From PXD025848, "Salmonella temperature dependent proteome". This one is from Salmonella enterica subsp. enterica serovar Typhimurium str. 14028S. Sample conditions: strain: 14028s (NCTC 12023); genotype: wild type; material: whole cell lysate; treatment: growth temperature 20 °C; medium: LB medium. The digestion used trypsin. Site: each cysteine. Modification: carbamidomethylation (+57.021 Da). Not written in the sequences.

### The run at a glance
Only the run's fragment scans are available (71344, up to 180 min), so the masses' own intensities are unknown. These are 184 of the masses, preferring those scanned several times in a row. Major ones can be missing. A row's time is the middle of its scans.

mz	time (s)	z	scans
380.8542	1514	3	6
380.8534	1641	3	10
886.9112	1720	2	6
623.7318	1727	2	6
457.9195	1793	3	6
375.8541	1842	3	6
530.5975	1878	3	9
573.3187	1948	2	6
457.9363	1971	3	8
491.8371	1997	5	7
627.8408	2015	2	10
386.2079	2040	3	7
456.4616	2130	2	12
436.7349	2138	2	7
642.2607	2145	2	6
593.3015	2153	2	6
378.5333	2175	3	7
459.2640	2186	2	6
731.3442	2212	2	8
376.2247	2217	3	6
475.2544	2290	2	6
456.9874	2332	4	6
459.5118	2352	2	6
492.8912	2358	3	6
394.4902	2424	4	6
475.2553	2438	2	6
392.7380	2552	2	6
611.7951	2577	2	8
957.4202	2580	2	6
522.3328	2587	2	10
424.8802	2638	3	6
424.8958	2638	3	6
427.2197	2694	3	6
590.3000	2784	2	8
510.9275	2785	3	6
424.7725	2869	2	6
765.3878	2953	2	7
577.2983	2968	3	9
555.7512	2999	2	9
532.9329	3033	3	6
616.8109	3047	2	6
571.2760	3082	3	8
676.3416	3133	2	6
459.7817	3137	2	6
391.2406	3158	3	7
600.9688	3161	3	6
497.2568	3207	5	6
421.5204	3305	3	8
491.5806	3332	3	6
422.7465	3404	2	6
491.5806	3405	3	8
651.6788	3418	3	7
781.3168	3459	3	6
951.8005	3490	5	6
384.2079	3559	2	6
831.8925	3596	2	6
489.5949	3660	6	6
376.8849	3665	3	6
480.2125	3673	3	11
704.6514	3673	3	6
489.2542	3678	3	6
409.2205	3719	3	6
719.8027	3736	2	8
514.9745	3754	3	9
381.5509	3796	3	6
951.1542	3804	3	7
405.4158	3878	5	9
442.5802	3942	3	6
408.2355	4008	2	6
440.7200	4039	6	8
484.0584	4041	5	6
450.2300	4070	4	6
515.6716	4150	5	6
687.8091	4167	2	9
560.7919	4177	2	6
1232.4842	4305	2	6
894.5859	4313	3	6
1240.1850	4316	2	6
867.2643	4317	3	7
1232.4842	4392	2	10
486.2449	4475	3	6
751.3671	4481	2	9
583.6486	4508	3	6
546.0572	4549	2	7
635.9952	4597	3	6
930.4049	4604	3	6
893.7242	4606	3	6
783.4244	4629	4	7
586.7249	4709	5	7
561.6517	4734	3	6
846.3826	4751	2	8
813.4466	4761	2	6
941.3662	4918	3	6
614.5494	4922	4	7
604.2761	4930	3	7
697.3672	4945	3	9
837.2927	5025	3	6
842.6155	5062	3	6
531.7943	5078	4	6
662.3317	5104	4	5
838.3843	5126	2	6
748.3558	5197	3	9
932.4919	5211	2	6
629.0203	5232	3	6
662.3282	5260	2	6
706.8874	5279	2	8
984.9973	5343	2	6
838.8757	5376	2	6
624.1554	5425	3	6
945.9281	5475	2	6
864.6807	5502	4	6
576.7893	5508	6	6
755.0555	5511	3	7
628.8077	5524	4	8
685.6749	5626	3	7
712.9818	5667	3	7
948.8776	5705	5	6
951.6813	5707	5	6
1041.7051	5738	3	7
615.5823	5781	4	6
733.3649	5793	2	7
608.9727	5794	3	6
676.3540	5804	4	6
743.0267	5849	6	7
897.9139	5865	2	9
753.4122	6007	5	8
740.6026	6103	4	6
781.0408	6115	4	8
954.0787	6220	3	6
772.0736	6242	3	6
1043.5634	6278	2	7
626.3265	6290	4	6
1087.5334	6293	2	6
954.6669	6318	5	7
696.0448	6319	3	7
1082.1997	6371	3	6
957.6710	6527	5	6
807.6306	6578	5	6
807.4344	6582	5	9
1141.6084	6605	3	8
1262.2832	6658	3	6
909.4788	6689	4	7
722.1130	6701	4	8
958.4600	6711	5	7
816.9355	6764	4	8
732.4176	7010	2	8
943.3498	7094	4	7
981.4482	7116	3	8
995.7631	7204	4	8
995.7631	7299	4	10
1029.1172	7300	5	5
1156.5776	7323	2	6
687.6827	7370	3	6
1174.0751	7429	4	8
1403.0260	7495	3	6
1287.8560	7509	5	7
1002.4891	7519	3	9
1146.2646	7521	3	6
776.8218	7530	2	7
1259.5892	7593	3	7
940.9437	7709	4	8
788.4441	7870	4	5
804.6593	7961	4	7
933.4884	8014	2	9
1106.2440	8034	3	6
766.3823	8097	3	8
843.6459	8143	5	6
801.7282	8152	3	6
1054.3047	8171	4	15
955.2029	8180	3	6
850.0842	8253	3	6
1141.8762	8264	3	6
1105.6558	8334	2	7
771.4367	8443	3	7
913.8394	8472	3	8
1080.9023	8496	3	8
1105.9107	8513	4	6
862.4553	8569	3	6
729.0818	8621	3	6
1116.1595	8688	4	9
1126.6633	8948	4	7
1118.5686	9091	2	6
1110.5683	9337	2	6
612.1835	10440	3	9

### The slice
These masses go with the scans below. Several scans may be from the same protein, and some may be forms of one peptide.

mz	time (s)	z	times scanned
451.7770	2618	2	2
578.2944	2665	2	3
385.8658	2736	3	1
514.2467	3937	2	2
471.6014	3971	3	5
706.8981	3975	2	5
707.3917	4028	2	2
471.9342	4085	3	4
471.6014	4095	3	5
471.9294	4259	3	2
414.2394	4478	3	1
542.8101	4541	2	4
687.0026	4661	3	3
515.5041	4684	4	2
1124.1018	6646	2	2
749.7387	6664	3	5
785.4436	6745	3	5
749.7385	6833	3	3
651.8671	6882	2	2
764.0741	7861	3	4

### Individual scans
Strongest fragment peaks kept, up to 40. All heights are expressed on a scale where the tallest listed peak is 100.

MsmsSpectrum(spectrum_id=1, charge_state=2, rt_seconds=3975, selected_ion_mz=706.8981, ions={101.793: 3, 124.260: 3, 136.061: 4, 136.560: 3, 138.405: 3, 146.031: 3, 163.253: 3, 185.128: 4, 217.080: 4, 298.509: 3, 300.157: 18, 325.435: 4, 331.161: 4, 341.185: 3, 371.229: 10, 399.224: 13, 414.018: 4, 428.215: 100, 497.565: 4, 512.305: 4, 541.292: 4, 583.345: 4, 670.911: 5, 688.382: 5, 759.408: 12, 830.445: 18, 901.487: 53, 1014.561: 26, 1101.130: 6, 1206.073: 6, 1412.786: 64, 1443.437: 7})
Top candidate: LADVLAAANARAEK (99%)
Protein: Large ribosomal subunit protein bL9 (rplI, Q8ZK80)
Fragment matches:
688.382  y6
759.408  y7
830.445  y8
901.487  y9
1014.561  y10
185.128  b2
300.157  b3
399.224  b4
512.305  b5
583.345  b6
371.229  a4
1412.786  precursor

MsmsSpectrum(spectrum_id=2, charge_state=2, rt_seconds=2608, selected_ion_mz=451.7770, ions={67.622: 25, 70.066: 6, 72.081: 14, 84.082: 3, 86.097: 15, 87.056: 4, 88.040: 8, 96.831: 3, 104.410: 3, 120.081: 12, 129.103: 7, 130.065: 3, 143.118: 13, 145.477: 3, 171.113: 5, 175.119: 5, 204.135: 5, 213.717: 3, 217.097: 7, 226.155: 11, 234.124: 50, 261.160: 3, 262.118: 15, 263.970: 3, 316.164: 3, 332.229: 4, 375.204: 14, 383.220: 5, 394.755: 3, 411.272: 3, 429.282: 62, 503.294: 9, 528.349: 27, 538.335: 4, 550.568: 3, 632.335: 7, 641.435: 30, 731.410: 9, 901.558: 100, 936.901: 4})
Top candidate: NFLVPKGK (99%)
Protein: Large ribosomal subunit protein bL9 (rplI, Q8ZK80)
Fragment matches:
204.135  y2
332.229  y3
429.282  y4
528.349  y5
641.435  y6
394.755  y7++
262.118  b2
375.204  b3
129.103  y1-H2O
411.272  y4-H2O
87.056  a1
234.124  a2
226.155  int PK
261.160  int FL
70.066  P immonium
72.081  V immonium
84.082  K-NH3 immonium
86.097  L/I immonium
120.081  F immonium

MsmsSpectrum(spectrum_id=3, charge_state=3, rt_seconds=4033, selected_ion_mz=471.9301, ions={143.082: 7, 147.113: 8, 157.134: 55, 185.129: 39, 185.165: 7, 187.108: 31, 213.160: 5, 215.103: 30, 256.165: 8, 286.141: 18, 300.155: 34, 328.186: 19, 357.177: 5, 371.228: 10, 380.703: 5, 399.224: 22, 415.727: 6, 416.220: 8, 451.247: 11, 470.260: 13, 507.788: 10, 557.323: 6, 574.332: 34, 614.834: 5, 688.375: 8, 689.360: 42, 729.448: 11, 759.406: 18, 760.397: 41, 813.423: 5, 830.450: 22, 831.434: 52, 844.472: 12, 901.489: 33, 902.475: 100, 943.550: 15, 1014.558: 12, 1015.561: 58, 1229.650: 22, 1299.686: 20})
Against scan 1, this peptide measures about 0.99 Da heavier. The peaks in common include that scan's b2, b3 and b4. Shifted by that mass: that scan's y6 to 689.360, y7 to 760.397, y8 to 831.434, y9 to 902.475, y10 to 1015.561.
Top candidate: LADVLAAAN(deam)ARAEK (85%); LADVLAAANARAEK at M+1 (10%)
A deamidated peptide is hard to tell from a heavier isotope of the unmodified one.
Protein: Large ribosomal subunit protein bL9 (rplI, Q8ZK80)
Fragment matches (first sequence):
147.113  y1
574.332  y5
689.360  y6
760.397  y7
380.703  y7++
831.434  y8
416.220  y8++
902.475  y9
1015.561  y10
1229.650  y12
185.129  b2
300.155  b3
399.224  b4
813.423  y8-H2O
157.134  a2
371.228  a4
143.082  int AA
185.165  int VL-CO
187.108  int DV-CO
213.160  int VL
215.103  int DV
256.165  int LAA
286.141  int ADV
328.186  int DVL

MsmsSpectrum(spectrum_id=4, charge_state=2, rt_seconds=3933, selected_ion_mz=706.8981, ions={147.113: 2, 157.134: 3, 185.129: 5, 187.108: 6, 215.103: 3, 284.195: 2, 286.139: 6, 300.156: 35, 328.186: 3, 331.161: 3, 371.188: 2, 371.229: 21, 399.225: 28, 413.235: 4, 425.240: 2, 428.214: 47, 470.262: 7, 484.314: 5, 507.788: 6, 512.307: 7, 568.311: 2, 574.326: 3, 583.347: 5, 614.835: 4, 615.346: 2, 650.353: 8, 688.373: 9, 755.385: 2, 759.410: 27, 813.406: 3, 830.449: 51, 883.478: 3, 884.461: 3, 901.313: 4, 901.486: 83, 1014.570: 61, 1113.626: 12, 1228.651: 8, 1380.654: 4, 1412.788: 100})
The same precursor as scan 1. Recurring here: that scan's b4, b5, b6, y6, y7, y8, y9 and y10.
Top candidate: LADVLAAANARAEK (99%)
Protein: Large ribosomal subunit protein bL9 (rplI, Q8ZK80)
Fragment matches:
147.113  y1
574.326  y5
688.373  y6
759.410  y7
830.449  y8
901.486  y9
1014.570  y10
507.788  y10++
1113.626  y11
1228.651  y12
614.835  y12++
650.353  y13++
185.129  b2
300.156  b3
399.225  b4
512.307  b5
583.347  b6
883.478  y9-H2O
884.461  y9-NH3
157.134  a2
371.229  a4
484.314  a5
1412.788  precursor
187.108  int DV-CO
215.103  int DV
284.195  int VLA
286.139  int ADV
328.186  int DVL

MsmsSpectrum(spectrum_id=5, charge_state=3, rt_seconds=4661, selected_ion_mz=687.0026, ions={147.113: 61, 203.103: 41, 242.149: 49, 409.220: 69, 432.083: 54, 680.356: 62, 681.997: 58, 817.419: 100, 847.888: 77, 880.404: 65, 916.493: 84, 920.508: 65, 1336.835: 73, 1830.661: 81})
Top candidate: TTGEHEVNFQVHSEVFAK (90%)
Protein: Large ribosomal subunit protein bL9 (rplI, Q8ZK80)
Fragment matches:
147.113  y1
680.356  y6
817.419  y7
409.220  y7++
916.493  y8
203.103  b2
847.888  b15++

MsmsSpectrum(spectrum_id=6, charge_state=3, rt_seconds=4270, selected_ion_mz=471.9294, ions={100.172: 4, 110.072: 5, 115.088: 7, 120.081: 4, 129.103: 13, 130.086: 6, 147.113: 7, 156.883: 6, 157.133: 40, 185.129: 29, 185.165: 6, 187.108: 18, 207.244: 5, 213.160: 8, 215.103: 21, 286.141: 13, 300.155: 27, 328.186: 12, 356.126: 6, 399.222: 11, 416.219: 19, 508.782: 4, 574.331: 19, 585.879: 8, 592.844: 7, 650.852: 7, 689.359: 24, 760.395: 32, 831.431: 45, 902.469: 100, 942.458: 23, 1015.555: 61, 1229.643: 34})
The same precursor as scan 3, but 4 min later. The peaks in common include that scan's y5, y6, y7, y8, y8++, y9, y10 and y12.
Top candidate: LADVLAAAN(deam)ARAEK (99%)
Protein: Large ribosomal subunit protein bL9 (rplI, Q8ZK80)
Fragment matches:
147.113  y1
574.331  y5
689.359  y6
760.395  y7
831.431  y8
416.219  y8++
902.469  y9
1015.555  y10
1229.643  y12
650.852  y13++
185.129  b2
300.155  b3
399.222  b4
129.103  y1-H2O
130.086  y1-NH3
157.133  a2
185.165  int VL-CO
187.108  int DV-CO
213.160  int VL
215.103  int DV
286.141  int ADV
328.186  int DVL

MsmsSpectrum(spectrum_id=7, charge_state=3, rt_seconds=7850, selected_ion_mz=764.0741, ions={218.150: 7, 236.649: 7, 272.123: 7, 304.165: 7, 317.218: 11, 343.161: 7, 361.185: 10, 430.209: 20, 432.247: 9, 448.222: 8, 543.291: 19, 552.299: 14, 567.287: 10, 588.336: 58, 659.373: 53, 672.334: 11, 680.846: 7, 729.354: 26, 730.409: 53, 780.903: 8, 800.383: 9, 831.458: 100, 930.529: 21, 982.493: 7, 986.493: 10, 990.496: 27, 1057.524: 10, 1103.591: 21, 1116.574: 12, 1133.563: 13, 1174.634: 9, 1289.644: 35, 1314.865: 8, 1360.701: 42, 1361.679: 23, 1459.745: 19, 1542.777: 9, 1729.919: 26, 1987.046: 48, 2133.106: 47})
Top candidate: (carb)-LFGSIGTRDIADAVTAAGVDVAK (70%); other (30%)
Protein: Large ribosomal subunit protein bL9 (rplI, Q8ZK80), if the peptide is right
Fragment matches:
218.150  y2
317.218  y3
432.247  y4
588.336  y6
659.373  y7
730.409  y8
831.458  y9
930.529  y10
1116.574  y12
1729.919  y18
1987.046  y21
304.165  b2
361.185  b3
448.222  b4
990.496  b9
1103.591  b10
552.299  b10++
1174.634  b11
1289.644  b12
1360.701  b13
680.846  b13++
1459.745  b14
780.903  b15++
430.209  b4-H2O
543.291  b5-H2O
672.334  b13-NH3++
1542.777  b15-H2O
272.123  int GVD
343.161  int AGVD

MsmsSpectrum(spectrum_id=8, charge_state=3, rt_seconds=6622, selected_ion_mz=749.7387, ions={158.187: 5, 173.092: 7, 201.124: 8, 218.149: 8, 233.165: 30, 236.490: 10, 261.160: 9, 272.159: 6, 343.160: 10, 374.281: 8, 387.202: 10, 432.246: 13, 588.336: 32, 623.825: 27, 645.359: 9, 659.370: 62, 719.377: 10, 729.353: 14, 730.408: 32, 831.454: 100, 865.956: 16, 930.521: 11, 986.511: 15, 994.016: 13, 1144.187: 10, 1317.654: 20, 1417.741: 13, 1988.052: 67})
Top candidate: LFGSIGTRDIADAVTAAGVDVAK (90%)
Protein: Large ribosomal subunit protein bL9 (rplI, Q8ZK80)
Fragment matches:
218.149  y2
432.246  y4
588.336  y6
659.370  y7
730.408  y8
831.454  y9
930.521  y10
994.016  y21++
261.160  b2
623.825  b12++
1317.654  b13
201.124  y2-NH3
387.202  b4-H2O
233.165  a2
173.092  int TA
272.159  int IGT
343.160  int AGVD

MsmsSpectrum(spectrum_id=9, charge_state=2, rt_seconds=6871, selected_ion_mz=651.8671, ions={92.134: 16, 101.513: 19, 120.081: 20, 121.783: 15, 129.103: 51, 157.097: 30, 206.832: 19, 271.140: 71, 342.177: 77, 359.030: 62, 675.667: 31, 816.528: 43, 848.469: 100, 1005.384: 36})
Top candidate: (carb)-INALETVTIASK (40%); other (60%)
Protein: Large ribosomal subunit protein bL9 (rplI, Q8ZK80), if the peptide is right
Fragment matches:
848.469  y8
157.097  b1
271.140  b2
342.177  b3
129.103  a1

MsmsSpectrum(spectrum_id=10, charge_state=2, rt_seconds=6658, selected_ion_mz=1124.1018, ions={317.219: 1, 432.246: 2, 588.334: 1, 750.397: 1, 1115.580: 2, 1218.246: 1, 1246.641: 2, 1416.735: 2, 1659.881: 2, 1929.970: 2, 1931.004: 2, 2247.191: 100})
Top candidate: LFGSIGTRDIADAVTAAGVDVAK (60%); other (40%)
Protein: Large ribosomal subunit protein bL9 (rplI, Q8ZK80), if the peptide is right
Fragment matches:
317.219  y3
432.246  y4
588.334  y6
1246.641  b12
1416.735  b14
1659.881  b17
1931.004  b20
750.397  b15-H2O++
1115.580  precursor-NH3++
2247.191  precursor

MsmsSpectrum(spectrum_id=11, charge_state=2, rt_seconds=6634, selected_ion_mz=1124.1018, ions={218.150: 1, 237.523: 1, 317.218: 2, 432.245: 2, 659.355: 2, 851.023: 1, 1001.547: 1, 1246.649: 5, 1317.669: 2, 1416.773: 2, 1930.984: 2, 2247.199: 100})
The same neutral mass as scan 8, in a different charge state and at about the same time. The peaks in common include that scan's b13, y2 and y4.
Top candidate: LFGSIGTRDIADAVTAAGVDVAK (90%)
Protein: Large ribosomal subunit protein bL9 (rplI, Q8ZK80)
Fragment matches:
218.150  y2
317.218  y3
432.245  y4
1001.547  y11
1246.649  b12
1317.669  b13
659.355  b13++
1416.773  b14
1930.984  b20
2247.199  precursor

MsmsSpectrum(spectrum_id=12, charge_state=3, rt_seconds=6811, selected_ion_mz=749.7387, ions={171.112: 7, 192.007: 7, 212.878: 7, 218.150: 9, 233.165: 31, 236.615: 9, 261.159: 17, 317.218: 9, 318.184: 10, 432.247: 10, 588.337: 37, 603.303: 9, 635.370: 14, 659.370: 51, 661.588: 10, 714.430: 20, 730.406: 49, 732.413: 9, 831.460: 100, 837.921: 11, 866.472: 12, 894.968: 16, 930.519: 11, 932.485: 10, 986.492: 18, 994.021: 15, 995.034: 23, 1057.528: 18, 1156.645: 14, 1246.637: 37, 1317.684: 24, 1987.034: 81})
Same precursor as scan 8, but 3 min later. Recurring here: that scan's y2, y4, y6, y7, y8, y9, y10 and y21++.
Top candidate: LFGSIGTRDIADAVTAAGVDVAK (99%)
Protein: Large ribosomal subunit protein bL9 (rplI, Q8ZK80)
Fragment matches:
218.150  y2
317.218  y3
432.247  y4
588.337  y6
659.370  y7
730.406  y8
831.460  y9
930.519  y10
1987.034  y21
994.021  y21++
261.159  b2
318.184  b3
1246.637  b12
1317.684  b13
233.165  a2
171.112  int IG

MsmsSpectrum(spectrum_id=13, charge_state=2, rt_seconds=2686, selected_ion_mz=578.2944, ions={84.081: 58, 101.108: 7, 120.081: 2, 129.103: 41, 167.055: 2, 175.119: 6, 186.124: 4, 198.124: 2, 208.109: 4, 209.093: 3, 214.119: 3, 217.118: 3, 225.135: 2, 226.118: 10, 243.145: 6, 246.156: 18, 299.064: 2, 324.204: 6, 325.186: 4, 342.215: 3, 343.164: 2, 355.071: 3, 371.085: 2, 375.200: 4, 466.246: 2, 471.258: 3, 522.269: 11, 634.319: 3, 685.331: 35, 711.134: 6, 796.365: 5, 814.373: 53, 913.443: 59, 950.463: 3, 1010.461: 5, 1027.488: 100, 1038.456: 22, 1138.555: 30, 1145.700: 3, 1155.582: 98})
Top candidate: KNVEYFEAR (99%)
Protein: Large ribosomal subunit protein bL9 (rplI, Q8ZK80)
Fragment matches:
175.119  y1
246.156  y2
375.200  y3
522.269  y4
685.331  y5
814.373  y6
913.443  y7
1027.488  y8
243.145  b2
342.215  b3
471.258  b4
634.319  b5
796.365  y6-H2O
1010.461  y8-NH3
225.135  b2-H2O
226.118  b2-NH3
324.204  b3-H2O
325.186  b3-NH3
101.108  a1
1155.582  precursor
186.124  int NV-CO
214.119  int NV
343.164  int NVE
84.081  K-NH3 immonium
120.081  F immonium

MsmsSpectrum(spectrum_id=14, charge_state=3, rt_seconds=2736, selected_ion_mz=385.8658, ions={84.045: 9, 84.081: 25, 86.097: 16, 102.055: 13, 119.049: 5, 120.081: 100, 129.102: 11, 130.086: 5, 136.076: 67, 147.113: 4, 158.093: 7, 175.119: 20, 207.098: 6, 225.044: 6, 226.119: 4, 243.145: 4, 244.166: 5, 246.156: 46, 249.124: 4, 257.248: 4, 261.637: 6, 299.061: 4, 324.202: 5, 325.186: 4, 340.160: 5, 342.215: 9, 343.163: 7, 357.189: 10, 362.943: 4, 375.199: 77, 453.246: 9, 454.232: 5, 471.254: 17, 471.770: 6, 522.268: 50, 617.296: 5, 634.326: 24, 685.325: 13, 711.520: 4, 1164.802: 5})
The same neutral mass as scan 13, in a different charge state. Recurring here: that scan's b3, b4, b5, y1, y2, y3, y4 and y5.
Top candidate: KNVEYFEAR (99%)
Protein: Large ribosomal subunit protein bL9 (rplI, Q8ZK80)
Fragment matches:
175.119  y1
246.156  y2
375.199  y3
522.268  y4
261.637  y4++
685.325  y5
343.163  y5++
243.145  b2
342.215  b3
471.254  b4
634.326  b5
158.093  y1-NH3
357.189  y3-H2O
226.119  b2-NH3
324.202  b3-H2O
325.186  b3-NH3
453.246  b4-H2O
454.232  b4-NH3
617.296  b5-NH3
84.045  E-H2O immonium
84.081  K-NH3 immonium
102.055  E immonium
120.081  F immonium
136.076  Y immonium

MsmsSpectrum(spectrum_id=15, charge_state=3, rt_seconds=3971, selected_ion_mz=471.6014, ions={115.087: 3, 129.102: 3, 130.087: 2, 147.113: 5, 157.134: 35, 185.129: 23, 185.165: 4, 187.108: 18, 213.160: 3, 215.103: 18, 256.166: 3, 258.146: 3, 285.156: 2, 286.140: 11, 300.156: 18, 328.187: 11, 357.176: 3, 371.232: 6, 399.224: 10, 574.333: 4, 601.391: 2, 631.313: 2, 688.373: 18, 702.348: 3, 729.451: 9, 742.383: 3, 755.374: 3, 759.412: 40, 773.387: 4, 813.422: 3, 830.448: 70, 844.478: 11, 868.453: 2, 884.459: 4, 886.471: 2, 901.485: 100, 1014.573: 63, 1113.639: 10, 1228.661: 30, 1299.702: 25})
Same neutral mass as scan 1, at another charge and at about the same time. Recurring here: that scan's b2, b3, b4, y6, y7, y8, y9 and y10.
Top candidate: LADVLAAANARAEK (99%)
Protein: Large ribosomal subunit protein bL9 (rplI, Q8ZK80)
Fragment matches:
147.113  y1
574.333  y5
688.373  y6
759.412  y7
830.448  y8
901.485  y9
1014.573  y10
1113.639  y11
1228.661  y12
1299.702  y13
185.129  b2
300.156  b3
399.224  b4
129.102  y1-H2O
130.087  y1-NH3
258.146  y2-H2O
742.383  y7-NH3
813.422  y8-NH3
884.459  y9-NH3
157.134  a2
371.232  a4
185.165  int VL-CO
187.108  int DV-CO
213.160  int VL
215.103  int DV
256.166  int LAA
286.140  int ADV
328.187  int DVL

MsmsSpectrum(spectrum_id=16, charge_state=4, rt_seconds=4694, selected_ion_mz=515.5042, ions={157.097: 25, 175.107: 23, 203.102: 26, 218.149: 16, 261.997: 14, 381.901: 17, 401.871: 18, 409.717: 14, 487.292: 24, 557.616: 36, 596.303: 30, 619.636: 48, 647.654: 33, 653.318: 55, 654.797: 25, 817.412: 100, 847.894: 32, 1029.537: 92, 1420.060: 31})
The same neutral mass as scan 5, at another charge. Recurring here: scan 5's b2, b15++ and y7.
Top candidate: TTGEHEVNFQVHSEVFAK (90%)
Protein: Large ribosomal subunit protein bL9 (rplI, Q8ZK80)
Fragment matches:
218.149  y2
817.412  y7
596.303  y10++
557.616  y14+++
619.636  y16+++
653.318  y17+++
203.102  b2
847.894  b15++
175.107  a2

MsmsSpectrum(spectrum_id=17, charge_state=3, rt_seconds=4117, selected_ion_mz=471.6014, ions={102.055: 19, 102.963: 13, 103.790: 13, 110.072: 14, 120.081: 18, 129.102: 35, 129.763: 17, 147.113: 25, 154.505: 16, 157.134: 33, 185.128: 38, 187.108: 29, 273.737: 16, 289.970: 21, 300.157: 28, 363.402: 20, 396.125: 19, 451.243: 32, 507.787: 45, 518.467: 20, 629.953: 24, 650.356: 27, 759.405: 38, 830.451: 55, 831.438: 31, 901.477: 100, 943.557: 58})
Same precursor as scan 15, but 2 min later. Recurring here: scan 15's b2, b3, y1, y7, y8 and y9.
Top candidate: LADVLAAANARAEK (99%)
Protein: Large ribosomal subunit protein bL9 (rplI, Q8ZK80)
Fragment matches:
147.113  y1
759.405  y7
830.451  y8
901.477  y9
451.243  y9++
507.787  y10++
650.356  y13++
185.128  b2
300.157  b3
129.102  y1-H2O
157.134  a2
102.055  E immonium

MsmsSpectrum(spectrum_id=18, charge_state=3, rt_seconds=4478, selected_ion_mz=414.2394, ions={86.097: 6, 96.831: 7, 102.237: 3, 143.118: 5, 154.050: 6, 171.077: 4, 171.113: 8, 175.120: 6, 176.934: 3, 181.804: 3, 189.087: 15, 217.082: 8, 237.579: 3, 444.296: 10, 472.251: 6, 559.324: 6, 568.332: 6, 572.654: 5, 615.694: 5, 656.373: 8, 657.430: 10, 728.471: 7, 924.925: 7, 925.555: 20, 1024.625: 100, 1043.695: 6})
Top candidate: SEVRLPN(deam)GVLR (98%)
Protein: Large ribosomal subunit protein bL9 (rplI, Q8ZK80)
Fragment matches:
175.120  y1
444.296  y4
559.324  y5
656.373  y6
925.555  y8
1024.625  y9
217.082  b2
472.251  b4
568.332  y10-H2O++
189.087  a2
86.097  L/I immonium

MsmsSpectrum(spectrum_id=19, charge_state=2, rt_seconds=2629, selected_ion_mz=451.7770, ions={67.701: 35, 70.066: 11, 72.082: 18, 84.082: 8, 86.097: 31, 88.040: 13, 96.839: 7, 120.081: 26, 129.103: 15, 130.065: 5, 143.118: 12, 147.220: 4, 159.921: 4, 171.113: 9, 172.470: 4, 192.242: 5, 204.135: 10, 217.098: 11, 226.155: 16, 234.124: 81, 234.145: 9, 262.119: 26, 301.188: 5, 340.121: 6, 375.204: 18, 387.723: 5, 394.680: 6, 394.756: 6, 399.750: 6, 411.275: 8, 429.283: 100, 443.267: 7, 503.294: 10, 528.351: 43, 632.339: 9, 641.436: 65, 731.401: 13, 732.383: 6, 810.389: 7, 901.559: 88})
The same precursor as scan 2 and at about the same time. Shared peaks include that scan's b2, b3, y2, y4, y5, y6 and y7++.
Top candidate: NFLVPKGK (99%)
Protein: Large ribosomal subunit protein bL9 (rplI, Q8ZK80)
Fragment matches:
204.135  y2
429.283  y4
528.351  y5
641.436  y6
394.756  y7++
262.119  b2
375.204  b3
129.103  y1-H2O
411.275  y4-H2O
234.124  a2
443.267  precursor-NH3++
226.155  int PK
70.066  P immonium
72.082  V immonium
84.082  K-NH3 immonium
86.097  L/I immonium
120.081  F immonium

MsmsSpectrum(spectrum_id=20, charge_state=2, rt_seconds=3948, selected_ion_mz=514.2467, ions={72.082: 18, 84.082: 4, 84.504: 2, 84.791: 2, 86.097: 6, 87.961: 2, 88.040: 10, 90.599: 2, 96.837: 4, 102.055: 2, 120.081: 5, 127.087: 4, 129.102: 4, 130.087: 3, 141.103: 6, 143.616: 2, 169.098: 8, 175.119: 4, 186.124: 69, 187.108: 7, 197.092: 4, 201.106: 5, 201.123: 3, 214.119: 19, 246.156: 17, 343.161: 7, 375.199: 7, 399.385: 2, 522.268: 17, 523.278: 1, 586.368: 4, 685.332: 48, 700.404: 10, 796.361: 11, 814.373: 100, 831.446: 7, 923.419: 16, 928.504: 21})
Compared with scan 13, the neutral mass is about 128.10 Da lighter. The peaks in common include scan 13's y1, y2, y3, y4, y5 and y6. Shifted by that mass: scan 13's b3 to 214.119 (b2 here), b4 to 343.161 (b3 here).
Top candidate: NVEYFEAR (99%)
Protein: Large ribosomal subunit protein bL9 (rplI, Q8ZK80)
Fragment matches:
175.119  y1
246.156  y2
375.199  y3
522.268  y4
685.332  y5
814.373  y6
214.119  b2
343.161  b3
796.361  y6-H2O
197.092  b2-NH3
186.124  a2
72.082  V immonium
102.055  E immonium
120.081  F immonium

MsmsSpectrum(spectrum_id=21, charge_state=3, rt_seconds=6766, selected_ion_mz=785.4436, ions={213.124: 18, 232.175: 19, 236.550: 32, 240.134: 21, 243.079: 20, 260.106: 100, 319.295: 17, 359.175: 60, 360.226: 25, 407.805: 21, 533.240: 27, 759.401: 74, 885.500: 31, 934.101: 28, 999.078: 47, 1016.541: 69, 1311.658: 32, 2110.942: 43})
Top candidate: MQVILLDKVANLGSLGDQVNVK (90%)
Protein: Large ribosomal subunit protein bL9 (rplI, Q8ZK80)
Fragment matches:
360.226  y3
759.401  y7
1016.541  y10
885.500  y17++
260.106  b2
359.175  b3
243.079  b2-NH3

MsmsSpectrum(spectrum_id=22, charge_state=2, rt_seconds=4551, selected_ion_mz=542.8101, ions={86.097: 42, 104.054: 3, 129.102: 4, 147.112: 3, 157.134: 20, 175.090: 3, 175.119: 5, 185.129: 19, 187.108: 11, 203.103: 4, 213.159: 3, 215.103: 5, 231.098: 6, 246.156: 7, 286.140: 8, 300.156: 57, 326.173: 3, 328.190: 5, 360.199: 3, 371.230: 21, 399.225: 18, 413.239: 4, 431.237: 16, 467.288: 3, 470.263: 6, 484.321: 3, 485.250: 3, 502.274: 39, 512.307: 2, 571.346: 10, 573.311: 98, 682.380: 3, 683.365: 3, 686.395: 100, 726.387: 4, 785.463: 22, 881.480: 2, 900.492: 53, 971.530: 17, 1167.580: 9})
Against scan 1, the neutral mass is about 328.18 Da lighter. Recurring here: that scan's b2, b3, b4 and b5. Shifted by that mass: that scan's y6 to 360.199 (y3 here), y7 to 431.237 (y4 here), y8 to 502.274 (y5 here), y9 to 573.311 (y6 here), y10 to 686.395 (y7 here).
Top candidate: LADVLAAANAR (99%)
Protein: Large ribosomal subunit protein bL9 (rplI, Q8ZK80)
Fragment matches:
175.119  y1
246.156  y2
360.199  y3
431.237  y4
502.274  y5
573.311  y6
686.395  y7
785.463  y8
900.492  y9
971.530  y10
185.129  b2
300.156  b3
399.225  b4
512.307  b5
485.250  y5-NH3
157.134  a2
371.230  a4
187.108  int DV-CO
213.159  int VL
215.103  int DV
286.140  int ADV
328.190  int DVL
86.097  L/I immonium

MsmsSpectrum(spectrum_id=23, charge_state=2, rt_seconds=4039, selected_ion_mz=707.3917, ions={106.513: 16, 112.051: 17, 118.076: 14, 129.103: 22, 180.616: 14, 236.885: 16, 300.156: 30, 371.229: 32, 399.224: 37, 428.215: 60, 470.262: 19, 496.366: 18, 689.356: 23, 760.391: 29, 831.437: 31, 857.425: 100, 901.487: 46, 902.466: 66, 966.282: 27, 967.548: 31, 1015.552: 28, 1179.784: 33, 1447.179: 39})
The same neutral mass as scan 3, in a different charge state and at about the same time. Recurring here: that scan's b3, b4, y6, y7, y8, y9 and y10.
Top candidate: LADVLAAAN(deam)ARAEK (55%); other (45%)
Protein: Large ribosomal subunit protein bL9 (rplI, Q8ZK80), if the peptide is right
Fragment matches:
689.356  y6
760.391  y7
831.437  y8
902.466  y9
1015.552  y10
300.156  b3
399.224  b4
129.103  y1-H2O
371.229  a4

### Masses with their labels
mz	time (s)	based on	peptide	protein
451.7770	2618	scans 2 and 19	NFLVPKGK	rplI
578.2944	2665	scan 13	KNVEYFEAR	rplI
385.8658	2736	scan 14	KNVEYFEAR	rplI
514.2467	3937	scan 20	NVEYFEAR	rplI
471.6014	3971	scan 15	LADVLAAANARAEK	rplI
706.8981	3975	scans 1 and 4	LADVLAAANARAEK	rplI
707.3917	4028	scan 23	LADVLAAAN(deam)ARAEK (uncertain)	rplI, if the peptide is right
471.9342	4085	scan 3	LADVLAAAN(deam)ARAEK	rplI
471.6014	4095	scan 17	LADVLAAANARAEK	rplI
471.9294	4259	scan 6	LADVLAAAN(deam)ARAEK	rplI
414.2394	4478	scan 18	SEVRLPN(deam)GVLR	rplI
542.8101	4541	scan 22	LADVLAAANAR	rplI
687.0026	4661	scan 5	TTGEHEVNFQVHSEVFAK	rplI
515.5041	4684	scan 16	TTGEHEVNFQVHSEVFAK	rplI
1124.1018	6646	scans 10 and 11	LFGSIGTRDIADAVTAAGVDVAK	rplI
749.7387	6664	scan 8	LFGSIGTRDIADAVTAAGVDVAK	rplI
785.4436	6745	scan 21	MQVILLDKVANLGSLGDQVNVK	rplI
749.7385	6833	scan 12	LFGSIGTRDIADAVTAAGVDVAK	rplI
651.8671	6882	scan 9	(carb)-INALETVTIASK (only a guess)	rplI, if the peptide is right
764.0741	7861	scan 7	(carb)-LFGSIGTRDIADAVTAAGVDVAK (uncertain)	rplI, if the peptide is right

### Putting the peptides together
- Scans 1, 2, 3, 4, 5, 6, 8, 11, 12, 13, 14, 15, 16, 17, 18, 19, 20, 21 and 22: 9 peptides of Large ribosomal subunit protein bL9 (rplI, Q8ZK80). These scans cover residues 1-22, 28-35, 42-50, 58-71 and 90-141 of its 149 residues. Scans 7, 9, 10 and 23 may belong here too.